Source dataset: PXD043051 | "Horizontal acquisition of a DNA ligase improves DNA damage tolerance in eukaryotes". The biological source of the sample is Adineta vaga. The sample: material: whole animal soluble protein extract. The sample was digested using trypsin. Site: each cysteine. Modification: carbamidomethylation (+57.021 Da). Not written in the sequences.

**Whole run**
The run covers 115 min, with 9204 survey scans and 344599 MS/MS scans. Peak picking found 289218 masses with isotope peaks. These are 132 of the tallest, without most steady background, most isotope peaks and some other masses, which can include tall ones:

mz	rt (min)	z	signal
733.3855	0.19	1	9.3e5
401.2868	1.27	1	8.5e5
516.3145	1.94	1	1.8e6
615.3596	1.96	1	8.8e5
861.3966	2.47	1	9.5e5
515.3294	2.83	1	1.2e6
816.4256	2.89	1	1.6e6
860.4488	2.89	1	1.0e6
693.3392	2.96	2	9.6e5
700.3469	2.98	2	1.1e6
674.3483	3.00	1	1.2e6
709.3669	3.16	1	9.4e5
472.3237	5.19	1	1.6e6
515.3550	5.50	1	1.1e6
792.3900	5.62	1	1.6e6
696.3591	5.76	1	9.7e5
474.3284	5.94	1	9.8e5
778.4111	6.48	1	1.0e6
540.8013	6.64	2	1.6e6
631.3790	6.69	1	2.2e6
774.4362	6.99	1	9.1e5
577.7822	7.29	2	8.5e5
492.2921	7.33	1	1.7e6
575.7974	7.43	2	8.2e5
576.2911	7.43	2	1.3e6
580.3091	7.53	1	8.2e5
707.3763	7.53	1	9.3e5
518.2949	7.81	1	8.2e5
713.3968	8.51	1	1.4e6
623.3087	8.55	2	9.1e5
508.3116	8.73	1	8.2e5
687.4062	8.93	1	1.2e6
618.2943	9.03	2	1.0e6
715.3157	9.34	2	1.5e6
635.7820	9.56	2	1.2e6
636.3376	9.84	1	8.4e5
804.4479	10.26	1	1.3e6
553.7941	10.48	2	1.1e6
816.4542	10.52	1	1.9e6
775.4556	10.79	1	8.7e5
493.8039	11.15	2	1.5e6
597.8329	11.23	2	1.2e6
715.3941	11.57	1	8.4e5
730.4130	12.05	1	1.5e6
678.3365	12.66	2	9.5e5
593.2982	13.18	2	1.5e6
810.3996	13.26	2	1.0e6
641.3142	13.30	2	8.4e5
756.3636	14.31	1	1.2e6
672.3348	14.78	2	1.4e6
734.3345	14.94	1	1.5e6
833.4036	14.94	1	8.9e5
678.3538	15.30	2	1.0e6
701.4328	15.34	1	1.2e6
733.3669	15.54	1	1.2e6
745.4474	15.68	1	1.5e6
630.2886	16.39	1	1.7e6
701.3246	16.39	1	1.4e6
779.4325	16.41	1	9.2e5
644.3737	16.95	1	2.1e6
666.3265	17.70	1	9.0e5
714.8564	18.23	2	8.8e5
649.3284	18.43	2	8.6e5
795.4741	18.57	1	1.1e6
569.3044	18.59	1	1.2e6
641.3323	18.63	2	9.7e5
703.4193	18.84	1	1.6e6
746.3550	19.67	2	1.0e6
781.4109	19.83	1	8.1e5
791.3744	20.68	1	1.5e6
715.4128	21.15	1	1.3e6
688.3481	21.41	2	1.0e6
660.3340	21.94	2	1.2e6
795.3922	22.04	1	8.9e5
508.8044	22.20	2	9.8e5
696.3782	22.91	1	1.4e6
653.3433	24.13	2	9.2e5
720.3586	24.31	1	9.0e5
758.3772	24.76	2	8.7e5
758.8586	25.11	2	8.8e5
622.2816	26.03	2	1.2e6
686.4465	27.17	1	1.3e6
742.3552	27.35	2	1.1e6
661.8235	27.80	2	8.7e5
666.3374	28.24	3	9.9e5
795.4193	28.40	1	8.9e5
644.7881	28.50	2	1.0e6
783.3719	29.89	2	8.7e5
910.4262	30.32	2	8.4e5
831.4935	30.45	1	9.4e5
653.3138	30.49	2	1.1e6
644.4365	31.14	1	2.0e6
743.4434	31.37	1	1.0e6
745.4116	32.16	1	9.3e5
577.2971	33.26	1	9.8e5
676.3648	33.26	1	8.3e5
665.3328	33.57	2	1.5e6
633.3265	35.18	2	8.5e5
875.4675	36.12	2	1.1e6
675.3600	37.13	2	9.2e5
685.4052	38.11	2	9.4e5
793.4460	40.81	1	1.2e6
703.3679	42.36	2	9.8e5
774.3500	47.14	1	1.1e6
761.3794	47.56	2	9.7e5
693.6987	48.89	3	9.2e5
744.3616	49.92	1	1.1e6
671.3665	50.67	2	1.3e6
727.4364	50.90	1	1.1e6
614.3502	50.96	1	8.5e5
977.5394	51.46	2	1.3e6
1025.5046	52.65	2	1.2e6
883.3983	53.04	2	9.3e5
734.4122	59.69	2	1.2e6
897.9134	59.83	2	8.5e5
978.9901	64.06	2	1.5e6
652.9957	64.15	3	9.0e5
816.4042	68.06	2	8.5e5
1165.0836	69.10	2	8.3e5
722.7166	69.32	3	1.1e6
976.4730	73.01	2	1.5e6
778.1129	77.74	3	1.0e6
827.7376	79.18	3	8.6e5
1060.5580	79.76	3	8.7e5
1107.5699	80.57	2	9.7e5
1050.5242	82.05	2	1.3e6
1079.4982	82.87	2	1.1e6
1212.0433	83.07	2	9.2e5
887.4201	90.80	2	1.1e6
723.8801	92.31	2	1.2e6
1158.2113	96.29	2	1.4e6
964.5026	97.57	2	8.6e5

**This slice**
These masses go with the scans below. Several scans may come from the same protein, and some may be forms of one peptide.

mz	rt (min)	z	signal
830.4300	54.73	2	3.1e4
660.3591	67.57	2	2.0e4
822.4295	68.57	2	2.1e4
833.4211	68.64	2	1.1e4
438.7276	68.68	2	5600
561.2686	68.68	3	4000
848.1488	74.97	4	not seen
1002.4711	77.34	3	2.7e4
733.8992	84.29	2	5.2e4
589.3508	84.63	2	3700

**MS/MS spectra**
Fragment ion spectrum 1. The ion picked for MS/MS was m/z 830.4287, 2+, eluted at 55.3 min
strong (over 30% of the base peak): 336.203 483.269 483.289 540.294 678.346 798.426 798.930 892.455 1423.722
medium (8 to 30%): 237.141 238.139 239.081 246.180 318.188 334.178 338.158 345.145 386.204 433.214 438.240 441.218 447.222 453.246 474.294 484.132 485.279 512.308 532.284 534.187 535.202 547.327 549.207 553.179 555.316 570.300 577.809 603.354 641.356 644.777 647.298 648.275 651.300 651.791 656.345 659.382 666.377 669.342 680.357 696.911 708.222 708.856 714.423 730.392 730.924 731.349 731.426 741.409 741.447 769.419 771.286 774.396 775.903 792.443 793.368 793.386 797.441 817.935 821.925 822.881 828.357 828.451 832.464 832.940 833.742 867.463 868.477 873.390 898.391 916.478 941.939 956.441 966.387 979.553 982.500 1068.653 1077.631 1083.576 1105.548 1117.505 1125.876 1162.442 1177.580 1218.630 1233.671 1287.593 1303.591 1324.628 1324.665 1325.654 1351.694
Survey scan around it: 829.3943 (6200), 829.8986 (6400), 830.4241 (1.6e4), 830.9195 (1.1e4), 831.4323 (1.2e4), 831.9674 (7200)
Suggested sequence: HVVFGEVVDGM(ox)DIVK
Posterior probability: 50%
Competing matches: HVVFGEVVDGM(ox)DLVK (50%)
Mass alone cannot separate the I and L versions.
From: Peptidyl-prolyl cis-trans isomerase (EDS130_LOCUS12117, A0A816D7C0, Adineta ricciae)
Identified fragments (best match):
- precursor-CH4SO++ isotope, 798.93
- precursor-CH4SO++, 798.43
- b3+, 336.20
- y8+, 892.46
- b4+, 483.27
- y6+, 678.35
- b5+, 540.29
- y13+, 1423.72
- b6+, 669.34
- b12++, 651.30
- precursor-NH3++, 821.93
- b3-H2O+, 318.19
- y4+, 474.29
- y8-CH4SO+, 828.45
- y11+, 1177.58
- y2+, 246.18
- b8+, 867.46
- y12+, 1324.63
- b9+, 982.50
- y7+, 793.37

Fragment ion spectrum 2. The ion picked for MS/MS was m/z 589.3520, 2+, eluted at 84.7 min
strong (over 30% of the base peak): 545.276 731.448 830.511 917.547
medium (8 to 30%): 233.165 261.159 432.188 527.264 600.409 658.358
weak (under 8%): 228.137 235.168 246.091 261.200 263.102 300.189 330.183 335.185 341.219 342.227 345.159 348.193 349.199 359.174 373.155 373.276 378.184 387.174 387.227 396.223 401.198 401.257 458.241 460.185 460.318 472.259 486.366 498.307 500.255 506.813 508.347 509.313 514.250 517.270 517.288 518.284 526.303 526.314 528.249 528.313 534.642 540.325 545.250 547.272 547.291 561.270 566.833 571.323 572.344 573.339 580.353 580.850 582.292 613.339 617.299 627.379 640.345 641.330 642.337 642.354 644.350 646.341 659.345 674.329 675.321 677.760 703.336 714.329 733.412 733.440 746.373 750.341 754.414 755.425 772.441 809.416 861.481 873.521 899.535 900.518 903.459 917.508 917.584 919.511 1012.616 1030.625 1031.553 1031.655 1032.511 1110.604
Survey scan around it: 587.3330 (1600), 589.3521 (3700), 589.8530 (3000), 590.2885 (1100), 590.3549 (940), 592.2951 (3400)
Suggested sequence: not identified

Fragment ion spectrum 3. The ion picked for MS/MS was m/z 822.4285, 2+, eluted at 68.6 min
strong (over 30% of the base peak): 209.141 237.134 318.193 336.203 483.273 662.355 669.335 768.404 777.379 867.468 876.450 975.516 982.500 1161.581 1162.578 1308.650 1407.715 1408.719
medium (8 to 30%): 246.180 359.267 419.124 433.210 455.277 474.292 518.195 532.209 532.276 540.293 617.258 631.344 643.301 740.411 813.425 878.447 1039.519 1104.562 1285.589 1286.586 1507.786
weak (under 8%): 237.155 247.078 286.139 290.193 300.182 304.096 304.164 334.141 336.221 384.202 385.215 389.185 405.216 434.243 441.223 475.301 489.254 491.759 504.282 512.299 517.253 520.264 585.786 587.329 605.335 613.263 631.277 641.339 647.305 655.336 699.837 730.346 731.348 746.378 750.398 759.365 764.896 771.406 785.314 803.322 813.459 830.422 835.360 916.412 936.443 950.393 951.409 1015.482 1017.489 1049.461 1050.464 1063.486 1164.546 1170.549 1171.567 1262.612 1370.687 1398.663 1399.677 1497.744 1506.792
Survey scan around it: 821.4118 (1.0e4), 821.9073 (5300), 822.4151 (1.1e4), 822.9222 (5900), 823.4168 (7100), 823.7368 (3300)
Suggested sequence: HVVFGEVVDGMDIVK
Posterior probability: 50%
Competing matches: HVVFGEVVDGMDLVK (50%)
Mass alone cannot separate the I and L versions.
From: Peptidyl-prolyl cis-trans isomerase (EDS130_LOCUS12117, A0A816D7C0, Adineta ricciae)
Identified fragments (best match):
- y6+, 662.36
- b3+, 336.20
- b2+, 237.13
- y13+ isotope, 1408.72
- b7+, 768.40
- y13+, 1407.72
- b6+, 669.34
- b3-H2O+, 318.19
- b4+, 483.27
- y12+, 1308.65
- y8+, 876.45
- y11+ isotope, 1162.58
- y11+, 1161.58
- y7+, 777.38
- a2+, 209.14
- b8+, 867.47
- b9+, 982.50
- y9+, 975.52
- y4+, 474.29
- b12+ isotope, 1286.59
- precursor-H2O++, 813.43
- b12+, 1285.59
- int(DGMD), 419.12
- b10+, 1039.52
- y3+, 359.27
- y10+, 1104.56
- b5+, 540.29
- y2+, 246.18
- a4+, 455.28
- int(VFGE), 433.21
- b12++, 643.30
- a7+, 740.41
- b13+ isotope, 1399.68
- b10++, 520.26
- b13+, 1398.66
- b11++, 585.79
- b8++, 434.24
- int(DGM), 304.10
- b13++, 699.84
- a5+, 512.30
- b11+, 1170.55
- int(FGE), 334.14
- b9++, 491.76
- y5+, 605.34
- b14+, 1497.74
- a6+, 641.34
- b7-H2O+, 750.40
- y5-H2O+, 587.33
- int(GEV), 286.14
- y14+, 1506.79
- y7-H2O+, 759.37
- int(VFG), 304.16

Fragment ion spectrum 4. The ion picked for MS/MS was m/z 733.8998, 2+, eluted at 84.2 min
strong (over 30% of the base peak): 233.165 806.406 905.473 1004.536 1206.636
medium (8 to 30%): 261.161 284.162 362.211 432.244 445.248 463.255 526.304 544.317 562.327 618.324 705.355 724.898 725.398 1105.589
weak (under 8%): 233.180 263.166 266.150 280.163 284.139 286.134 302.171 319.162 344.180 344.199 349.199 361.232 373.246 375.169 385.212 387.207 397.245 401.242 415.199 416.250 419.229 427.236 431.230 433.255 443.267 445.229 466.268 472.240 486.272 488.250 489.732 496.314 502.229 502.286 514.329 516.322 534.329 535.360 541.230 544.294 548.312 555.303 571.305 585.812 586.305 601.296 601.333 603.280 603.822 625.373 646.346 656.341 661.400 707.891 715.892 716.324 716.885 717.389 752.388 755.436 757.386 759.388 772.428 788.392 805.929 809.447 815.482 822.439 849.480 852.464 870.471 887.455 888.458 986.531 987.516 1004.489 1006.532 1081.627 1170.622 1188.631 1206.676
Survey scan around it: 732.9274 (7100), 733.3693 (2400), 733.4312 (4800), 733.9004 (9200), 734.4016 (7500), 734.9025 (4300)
Suggested sequence: FITTVVTSWLDGK
Posterior probability: 99%
From: Peptidyl-prolyl cis-trans isomerase (EDS130_LOCUS12117, A0A816D7C0, Adineta ricciae)
Identified fragments:
- y8+, 905.47
- y7+, 806.41
- y11+, 1206.64
- a2+, 233.17
- y9+, 1004.54
- b4-H2O+, 445.25
- y6+, 705.36
- y10+, 1105.59
- y5+, 618.32
- b5-H2O+, 544.32
- y4+, 432.24
- precursor-H2O++ isotope, 725.40
- b5+, 562.33
- b2+, 261.16
- b4+, 463.26
- precursor-H2O++, 724.90
- int(TTV-H2O), 284.16
- b3+, 362.21
- y3+, 319.16
- a5+, 534.33
- b6+, 661.40
- int(TSWL), 488.25
- b3-H2O+, 344.20
- y11++, 603.82
- y11-H2O+, 1188.63
- y10-H2O++, 544.29
- y8-NH3+, 888.46
- int(TTV), 302.17
- int(TSW), 375.17
- int(TTVV), 401.24
- y6-H2O++, 344.18
- y7-H2O+, 788.39
- int(WLD), 415.20
- y9-NH3+, 987.52
- y5-NH3+, 601.30
- y9-H2O+, 986.53
- y8-H2O+, 887.46
- int(SWLD), 502.23
- b8+, 849.48

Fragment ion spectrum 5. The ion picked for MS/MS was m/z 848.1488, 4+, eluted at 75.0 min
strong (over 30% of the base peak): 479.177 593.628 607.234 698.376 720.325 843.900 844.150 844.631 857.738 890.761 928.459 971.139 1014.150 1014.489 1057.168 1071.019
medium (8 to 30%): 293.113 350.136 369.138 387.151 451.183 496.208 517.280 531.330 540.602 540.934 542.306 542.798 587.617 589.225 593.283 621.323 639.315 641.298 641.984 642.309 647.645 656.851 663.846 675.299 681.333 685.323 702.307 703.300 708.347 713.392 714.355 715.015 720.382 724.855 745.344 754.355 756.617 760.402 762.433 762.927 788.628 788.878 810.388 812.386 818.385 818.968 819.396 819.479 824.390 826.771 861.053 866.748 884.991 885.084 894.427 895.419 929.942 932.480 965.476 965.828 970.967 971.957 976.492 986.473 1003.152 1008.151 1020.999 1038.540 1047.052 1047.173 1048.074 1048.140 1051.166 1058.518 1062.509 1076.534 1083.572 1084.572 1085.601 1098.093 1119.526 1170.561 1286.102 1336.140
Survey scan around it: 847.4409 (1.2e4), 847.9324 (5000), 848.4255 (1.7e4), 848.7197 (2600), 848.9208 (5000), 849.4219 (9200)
Suggested sequence: GYEEQIVTMTEHLASMNEHITSQNDKIDR
Posterior probability: 99%
From: Protein phosphatase 1 regulatory subunit 21 C-terminal domain-containing protein (XAT740_LOCUS24524, A0A814XKV5, Adineta ricciae)
Identified fragments:
- y26+++ isotope, 1014.49
- y24+++, 928.46
- y23+++, 890.76
- b6+, 720.33
- y27+++, 1057.17
- y25+++, 971.14
- y26+++, 1014.15
- b4+, 479.18
- precursor-NH3++++, 843.90
- y22+++, 857.74
- precursor-NH3++++ isotope, 844.15
- b5+, 607.23
- y9-H2O+, 1058.52
- y9+, 1076.53
- y16++, 929.94
- b3+, 350.14
- a4+, 451.18
- b6-NH3+, 703.30
- b7+, 819.40
- y22++, 1286.10
- b6-H2O+, 702.31
- y15++, 894.43
- y11++, 663.85
- y17++, 986.47
- y4+, 531.33
- y6+, 760.40
- int(EEQ), 387.15
- y19++, 1119.53
- b5-H2O+, 589.23

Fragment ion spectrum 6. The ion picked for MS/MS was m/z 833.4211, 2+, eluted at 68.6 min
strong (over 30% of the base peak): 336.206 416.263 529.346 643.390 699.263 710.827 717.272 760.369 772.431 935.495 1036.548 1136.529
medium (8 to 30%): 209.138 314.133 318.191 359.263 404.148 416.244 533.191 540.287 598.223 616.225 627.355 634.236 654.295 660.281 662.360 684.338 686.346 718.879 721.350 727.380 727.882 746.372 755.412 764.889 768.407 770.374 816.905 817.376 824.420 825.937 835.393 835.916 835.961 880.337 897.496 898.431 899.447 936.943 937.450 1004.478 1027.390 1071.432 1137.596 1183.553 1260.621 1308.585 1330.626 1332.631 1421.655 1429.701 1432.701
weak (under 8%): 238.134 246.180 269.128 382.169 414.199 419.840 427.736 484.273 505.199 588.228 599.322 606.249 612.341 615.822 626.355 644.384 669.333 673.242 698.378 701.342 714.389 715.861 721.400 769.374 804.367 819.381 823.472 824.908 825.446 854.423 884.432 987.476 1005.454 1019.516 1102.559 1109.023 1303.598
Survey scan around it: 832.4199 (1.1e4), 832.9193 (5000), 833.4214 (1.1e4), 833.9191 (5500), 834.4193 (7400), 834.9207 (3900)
Suggested sequence: HVVFGEVVDGMDIVK with a sodium ion in place of a proton (+21.982 Da); the site is not settled
Posterior probability: 45%
Competing matches: HVVFGEVVDGMDLVK with a sodium ion in place of a proton (+21.982 Da); the site is not settled (45%)
Mass alone cannot separate the I and L versions.
From: Peptidyl-prolyl cis-trans isomerase (EDS130_LOCUS12117, A0A816D7C0, Adineta ricciae)
Identified fragments (best match):
- b13++, 710.83
- b14++, 760.37
- b3+, 336.21
- y13+, 1429.70
- precursor-H2O++, 824.42
- a2+, 209.14
- b12++, 654.30
- b3-H2O+, 318.19
- y12+, 1330.63
- y6+, 662.36
- y3+, 359.26
- b9+, 1004.48
- y14++, 764.89
- y8+, 898.43
- y11+, 1183.55
- b7+, 768.41
- b5+, 540.29
- b6+, 669.33
- precursor-NH3++, 824.91
- y2+, 246.18

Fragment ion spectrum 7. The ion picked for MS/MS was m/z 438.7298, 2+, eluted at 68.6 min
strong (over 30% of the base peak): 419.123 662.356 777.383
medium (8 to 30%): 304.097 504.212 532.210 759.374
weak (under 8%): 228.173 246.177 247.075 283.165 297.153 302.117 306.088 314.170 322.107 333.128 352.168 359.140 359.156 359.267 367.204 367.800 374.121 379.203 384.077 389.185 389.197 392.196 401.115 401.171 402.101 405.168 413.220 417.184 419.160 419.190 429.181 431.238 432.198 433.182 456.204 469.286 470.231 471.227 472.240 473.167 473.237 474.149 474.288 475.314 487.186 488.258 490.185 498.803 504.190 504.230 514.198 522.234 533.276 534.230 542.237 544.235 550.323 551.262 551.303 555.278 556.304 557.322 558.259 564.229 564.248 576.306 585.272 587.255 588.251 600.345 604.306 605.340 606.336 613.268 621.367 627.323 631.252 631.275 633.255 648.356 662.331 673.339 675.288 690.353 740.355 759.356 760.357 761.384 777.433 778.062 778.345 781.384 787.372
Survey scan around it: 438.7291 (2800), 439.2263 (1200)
Suggested sequence: VDGMDIVK
Posterior probability: 50%
Competing matches: VDGMDLVK (50%)
Mass alone cannot separate the I and L versions.
From: Peptidyl-prolyl cis-trans isomerase (EDS130_LOCUS12117, A0A816D7C0, Adineta ricciae)
Identified fragments (best match):
- y7+, 777.38
- y6+, 662.36
- int(DGMD), 419.12
- y7-H2O+, 759.37
- int(DGM), 304.10
- y3+, 359.27
- y7-NH3+, 760.36
- b6+, 631.28
- y4+, 474.29
- y2-H2O+, 228.17
- int(GMDI), 417.18
- y7++, 389.20
- y5+, 605.34
- int(MD), 247.08
- y2+, 246.18
- b6-H2O+, 613.27

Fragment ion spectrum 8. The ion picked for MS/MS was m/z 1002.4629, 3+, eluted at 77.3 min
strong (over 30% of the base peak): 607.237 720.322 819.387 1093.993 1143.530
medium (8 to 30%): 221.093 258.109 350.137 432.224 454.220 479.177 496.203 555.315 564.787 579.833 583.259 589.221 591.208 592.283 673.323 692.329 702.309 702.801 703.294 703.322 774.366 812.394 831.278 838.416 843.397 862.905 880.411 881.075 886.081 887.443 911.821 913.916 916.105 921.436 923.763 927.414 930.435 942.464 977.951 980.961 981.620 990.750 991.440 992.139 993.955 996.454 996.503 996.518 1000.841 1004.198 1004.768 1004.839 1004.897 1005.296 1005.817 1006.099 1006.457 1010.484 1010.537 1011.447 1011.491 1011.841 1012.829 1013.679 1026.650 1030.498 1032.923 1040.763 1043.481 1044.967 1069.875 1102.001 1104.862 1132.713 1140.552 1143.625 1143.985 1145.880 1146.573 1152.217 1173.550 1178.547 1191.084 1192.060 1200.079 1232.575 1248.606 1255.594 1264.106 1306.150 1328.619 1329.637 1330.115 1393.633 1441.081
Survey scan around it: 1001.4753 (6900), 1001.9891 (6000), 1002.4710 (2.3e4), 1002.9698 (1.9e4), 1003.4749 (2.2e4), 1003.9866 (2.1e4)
Against scan 5, the neutral mass is about 384.20 Da lighter. Recurring here: scan 5's b3+, b4+, b5+, b6+ and b7+. Shifted by that mass, divided by the ion's charge: that scan's y9+ to 692.33 (y6+ here), y19++ to 927.41 (y16++ here), y22++ to 1093.99 (y19++ here), y26+++ to 886.08 (y23+++ here).
Suggested sequence: GYEEQIVTMTEHLASMNEHITSQNDK
Posterior probability: 99%
From: Protein phosphatase 1 regulatory subunit 21 C-terminal domain-containing protein (XAT740_LOCUS24524, A0A814XKV5, Adineta ricciae)
Identified fragments:
- b6+, 720.32
- y20++, 1143.53
- y19++, 1093.99
- b7+, 819.39
- b5+, 607.24
- y17++, 977.95
- y21++, 1200.08
- y23+++, 886.08
- y6+, 692.33
- precursor-H2O+++, 996.45
- y16++, 927.41
- b2+, 221.09
- b3+, 350.14
- y22++, 1264.11
- y18++, 1043.48
- b4+, 479.18
- y8+, 942.46
- b5-H2O+, 589.22
- y15++, 862.91
- y23++, 1328.62
- y22-NH3++, 1255.59
- y21-H2O++, 1191.08
- y12++, 702.31
- b6-NH3+, 703.29

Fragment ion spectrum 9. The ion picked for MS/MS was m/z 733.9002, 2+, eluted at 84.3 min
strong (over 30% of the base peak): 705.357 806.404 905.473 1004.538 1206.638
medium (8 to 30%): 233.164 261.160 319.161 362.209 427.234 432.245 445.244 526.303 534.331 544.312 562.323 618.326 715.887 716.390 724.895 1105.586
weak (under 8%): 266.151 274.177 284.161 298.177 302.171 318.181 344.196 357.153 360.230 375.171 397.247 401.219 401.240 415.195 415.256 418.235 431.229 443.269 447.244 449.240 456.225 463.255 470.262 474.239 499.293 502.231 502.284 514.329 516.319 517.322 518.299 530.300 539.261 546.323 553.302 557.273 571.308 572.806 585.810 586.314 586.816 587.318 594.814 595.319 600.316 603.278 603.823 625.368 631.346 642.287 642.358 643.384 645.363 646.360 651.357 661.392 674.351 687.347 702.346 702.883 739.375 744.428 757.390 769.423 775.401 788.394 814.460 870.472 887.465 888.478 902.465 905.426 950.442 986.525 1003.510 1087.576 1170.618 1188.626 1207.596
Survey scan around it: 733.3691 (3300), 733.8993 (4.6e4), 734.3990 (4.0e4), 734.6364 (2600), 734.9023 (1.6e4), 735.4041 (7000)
The same precursor as scan 4 and at about the same time. Recurring here: that scan's y5+, y6+, y7+, y8+, y9+, y10+, y11+ and y11++.
Suggested sequence: FITTVVTSWLDGK
Posterior probability: 99%
From: Peptidyl-prolyl cis-trans isomerase (EDS130_LOCUS12117, A0A816D7C0, Adineta ricciae)
Identified fragments:
- y8+, 905.47
- y7+, 806.40
- y11+, 1206.64
- y6+, 705.36
- y9+, 1004.54
- y10+, 1105.59
- b4-H2O+, 445.24
- b5-H2O+, 544.31
- a2+, 233.16
- b2+, 261.16
- y5+, 618.33
- y4+, 432.25
- b3+, 362.21
- b5+, 562.32
- y3+, 319.16
- precursor-H2O++, 724.90
- a5+, 534.33
- b3-H2O+, 344.20
- b4+, 463.26
- int(TTV-H2O), 284.16
- b6+, 661.39
- y8-H2O+, 887.47
- b6-H2O+, 643.38
- int(SWLD), 502.23
- y12-H2O++, 651.36
- y7-H2O+, 788.39
- int(TTVV), 401.24
- int(TTV), 302.17
- y11-H2O++ isotope, 595.32
- int(ITTV), 415.26
- y11++, 603.82
- y5-H2O+, 600.32
- y10-H2O+, 1087.58
- y9-H2O+, 986.53
- b7-H2O+, 744.43
- y11-H2O+, 1188.63
- y11-H2O++, 594.81
- y10++, 553.30
- y6-H2O+, 687.35
- int(WLD), 415.20

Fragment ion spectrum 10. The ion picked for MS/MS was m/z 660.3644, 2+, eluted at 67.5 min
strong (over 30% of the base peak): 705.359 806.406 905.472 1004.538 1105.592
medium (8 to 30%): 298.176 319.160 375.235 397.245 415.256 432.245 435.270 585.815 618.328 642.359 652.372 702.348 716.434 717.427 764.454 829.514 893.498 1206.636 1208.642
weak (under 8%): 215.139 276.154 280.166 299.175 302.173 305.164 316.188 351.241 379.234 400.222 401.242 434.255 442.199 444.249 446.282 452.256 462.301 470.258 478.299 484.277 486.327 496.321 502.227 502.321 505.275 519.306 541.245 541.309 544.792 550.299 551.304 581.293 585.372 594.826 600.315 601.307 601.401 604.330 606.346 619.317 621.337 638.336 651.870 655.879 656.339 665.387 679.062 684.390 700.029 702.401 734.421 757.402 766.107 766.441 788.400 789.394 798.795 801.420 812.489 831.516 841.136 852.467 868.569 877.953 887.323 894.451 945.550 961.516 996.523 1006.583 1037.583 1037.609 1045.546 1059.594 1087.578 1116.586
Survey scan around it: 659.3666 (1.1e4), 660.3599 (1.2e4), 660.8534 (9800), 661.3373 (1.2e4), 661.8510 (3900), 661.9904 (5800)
Relative to scan 4, the neutral mass is about 147.07 Da lighter. Shared peaks include that scan's y4+, y5+, y6+, y7+, y8+, y9+, y10+ and y11+. Shifted by that mass: that scan's b3+ to 215.14 (b2+ here), b4+ to 316.19 (b3+ here), b5+ to 415.26 (b4+ here), b8+ to 702.40 (b7+ here).
Suggested sequence: ITTVVTSWLDGK
Posterior probability: 99%
From: Peptidyl-prolyl cis-trans isomerase (EDS130_LOCUS12117, A0A816D7C0, Adineta ricciae)
Identified fragments:
- y8+, 905.47
- y7+, 806.41
- y6+, 705.36
- y10+, 1105.59
- y9+, 1004.54
- y5+, 618.33
- b3-H2O+, 298.18
- y11+, 1206.64
- y4+, 432.25
- b4+, 415.26
- b4-H2O+, 397.25
- y3+, 319.16
- int(TTVV), 401.24
- b7-H2O+, 684.39
- b2+, 215.14
- y7-H2O+, 788.40
- int(SWLD), 502.23
- b5-H2O+, 496.32
- y5-NH3+, 601.31
- b3+, 316.19
- int(TTV), 302.17
- y10-H2O+, 1087.58
- b10+, 1116.59
- y10-NH3++, 544.79
- y11-H2O++, 594.83
- y5-H2O+, 600.32
- b7+, 702.40

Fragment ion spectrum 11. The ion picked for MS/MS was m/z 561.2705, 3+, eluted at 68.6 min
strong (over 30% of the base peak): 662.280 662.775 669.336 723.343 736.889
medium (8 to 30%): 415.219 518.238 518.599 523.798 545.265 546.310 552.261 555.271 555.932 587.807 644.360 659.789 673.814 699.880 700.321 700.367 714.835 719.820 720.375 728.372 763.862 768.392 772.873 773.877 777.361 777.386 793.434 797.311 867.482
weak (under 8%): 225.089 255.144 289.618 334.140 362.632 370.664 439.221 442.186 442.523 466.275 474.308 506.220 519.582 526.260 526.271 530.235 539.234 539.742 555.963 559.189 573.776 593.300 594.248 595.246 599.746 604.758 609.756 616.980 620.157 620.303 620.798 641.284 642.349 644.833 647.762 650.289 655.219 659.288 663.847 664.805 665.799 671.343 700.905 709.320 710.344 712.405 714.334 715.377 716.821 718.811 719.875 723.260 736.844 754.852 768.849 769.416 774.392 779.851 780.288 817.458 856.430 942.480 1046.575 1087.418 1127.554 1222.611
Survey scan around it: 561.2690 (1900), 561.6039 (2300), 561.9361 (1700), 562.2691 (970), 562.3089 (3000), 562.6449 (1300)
Suggested sequence: HVVFGEVVDGMDIVK plus a calcium ion in place of two protons (+37.947 Da), site not determined
Posterior probability: 45%
Competing matches: HVVFGEVVDGMDLVK with a calcium ion in place of two protons (+37.947 Da) (unlocalised) (45%)
Mass alone cannot separate the I and L versions.
From: Peptidyl-prolyl cis-trans isomerase (EDS130_LOCUS12117, A0A816D7C0, Adineta ricciae)
Identified fragments (best match):
- b6+, 669.34
- y13++, 723.34
- b12++, 662.28
- y12++, 673.81
- precursor-H2O+++, 555.27
- y13-NH3++, 714.84
- b7+, 768.39
- y14++, 772.87
- y7-H2O+, 797.31
- y14-H2O++, 763.86
- b8+, 867.48
- y13-H2O++, 714.33
- y12-H2O++, 664.81
- b13++, 718.81
- b10++, 539.23
- int(FGE), 334.14
- b10-H2O++, 530.24
- b11++, 604.76

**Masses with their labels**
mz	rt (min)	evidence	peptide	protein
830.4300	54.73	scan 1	HVVFGEVVDGM(ox)DIVK (I or L uncertain)	Peptidyl-prolyl cis-trans isomerase (A0A816D7C0)
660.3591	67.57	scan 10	ITTVVTSWLDGK	Peptidyl-prolyl cis-trans isomerase (A0A816D7C0)
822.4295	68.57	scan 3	HVVFGEVVDGMDIVK (I or L uncertain)	Peptidyl-prolyl cis-trans isomerase (A0A816D7C0)
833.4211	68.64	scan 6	HVVFGEVVDGMDIVK with a sodium ion in place of a proton (+21.982 Da) (unlocalised) (I or L uncertain)	Peptidyl-prolyl cis-trans isomerase (A0A816D7C0)
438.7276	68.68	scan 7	VDGMDIVK (I or L uncertain)	Peptidyl-prolyl cis-trans isomerase (A0A816D7C0)
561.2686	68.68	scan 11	HVVFGEVVDGMDIVK, carrying a calcium ion in place of two protons (+37.947 Da) at an undetermined site (I or L uncertain)	Peptidyl-prolyl cis-trans isomerase (A0A816D7C0)
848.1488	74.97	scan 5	GYEEQIVTMTEHLASMNEHITSQNDKIDR	Protein phosphatase 1 regulatory subunit 21 C-terminal domain-containing protein (A0A814XKV5)
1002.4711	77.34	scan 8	GYEEQIVTMTEHLASMNEHITSQNDK	Protein phosphatase 1 regulatory subunit 21 C-terminal domain-containing protein (A0A814XKV5)
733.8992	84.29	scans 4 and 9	FITTVVTSWLDGK	Peptidyl-prolyl cis-trans isomerase (A0A816D7C0)
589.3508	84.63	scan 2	no label	-

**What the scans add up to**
- Scans 1, 3, 4, 6, 7, 9, 10 and 11: 4 peptides of Peptidyl-prolyl cis-trans isomerase (EDS130_LOCUS12117, A0A816D7C0, Adineta ricciae). These scans cover residues 113-140 of its 164 residues.
- Scans 5 and 8: 2 peptides of Protein phosphatase 1 regulatory subunit 21 C-terminal domain-containing protein (XAT740_LOCUS24524, A0A814XKV5, Adineta ricciae). These scans cover residues 48-76 of its 93 residues.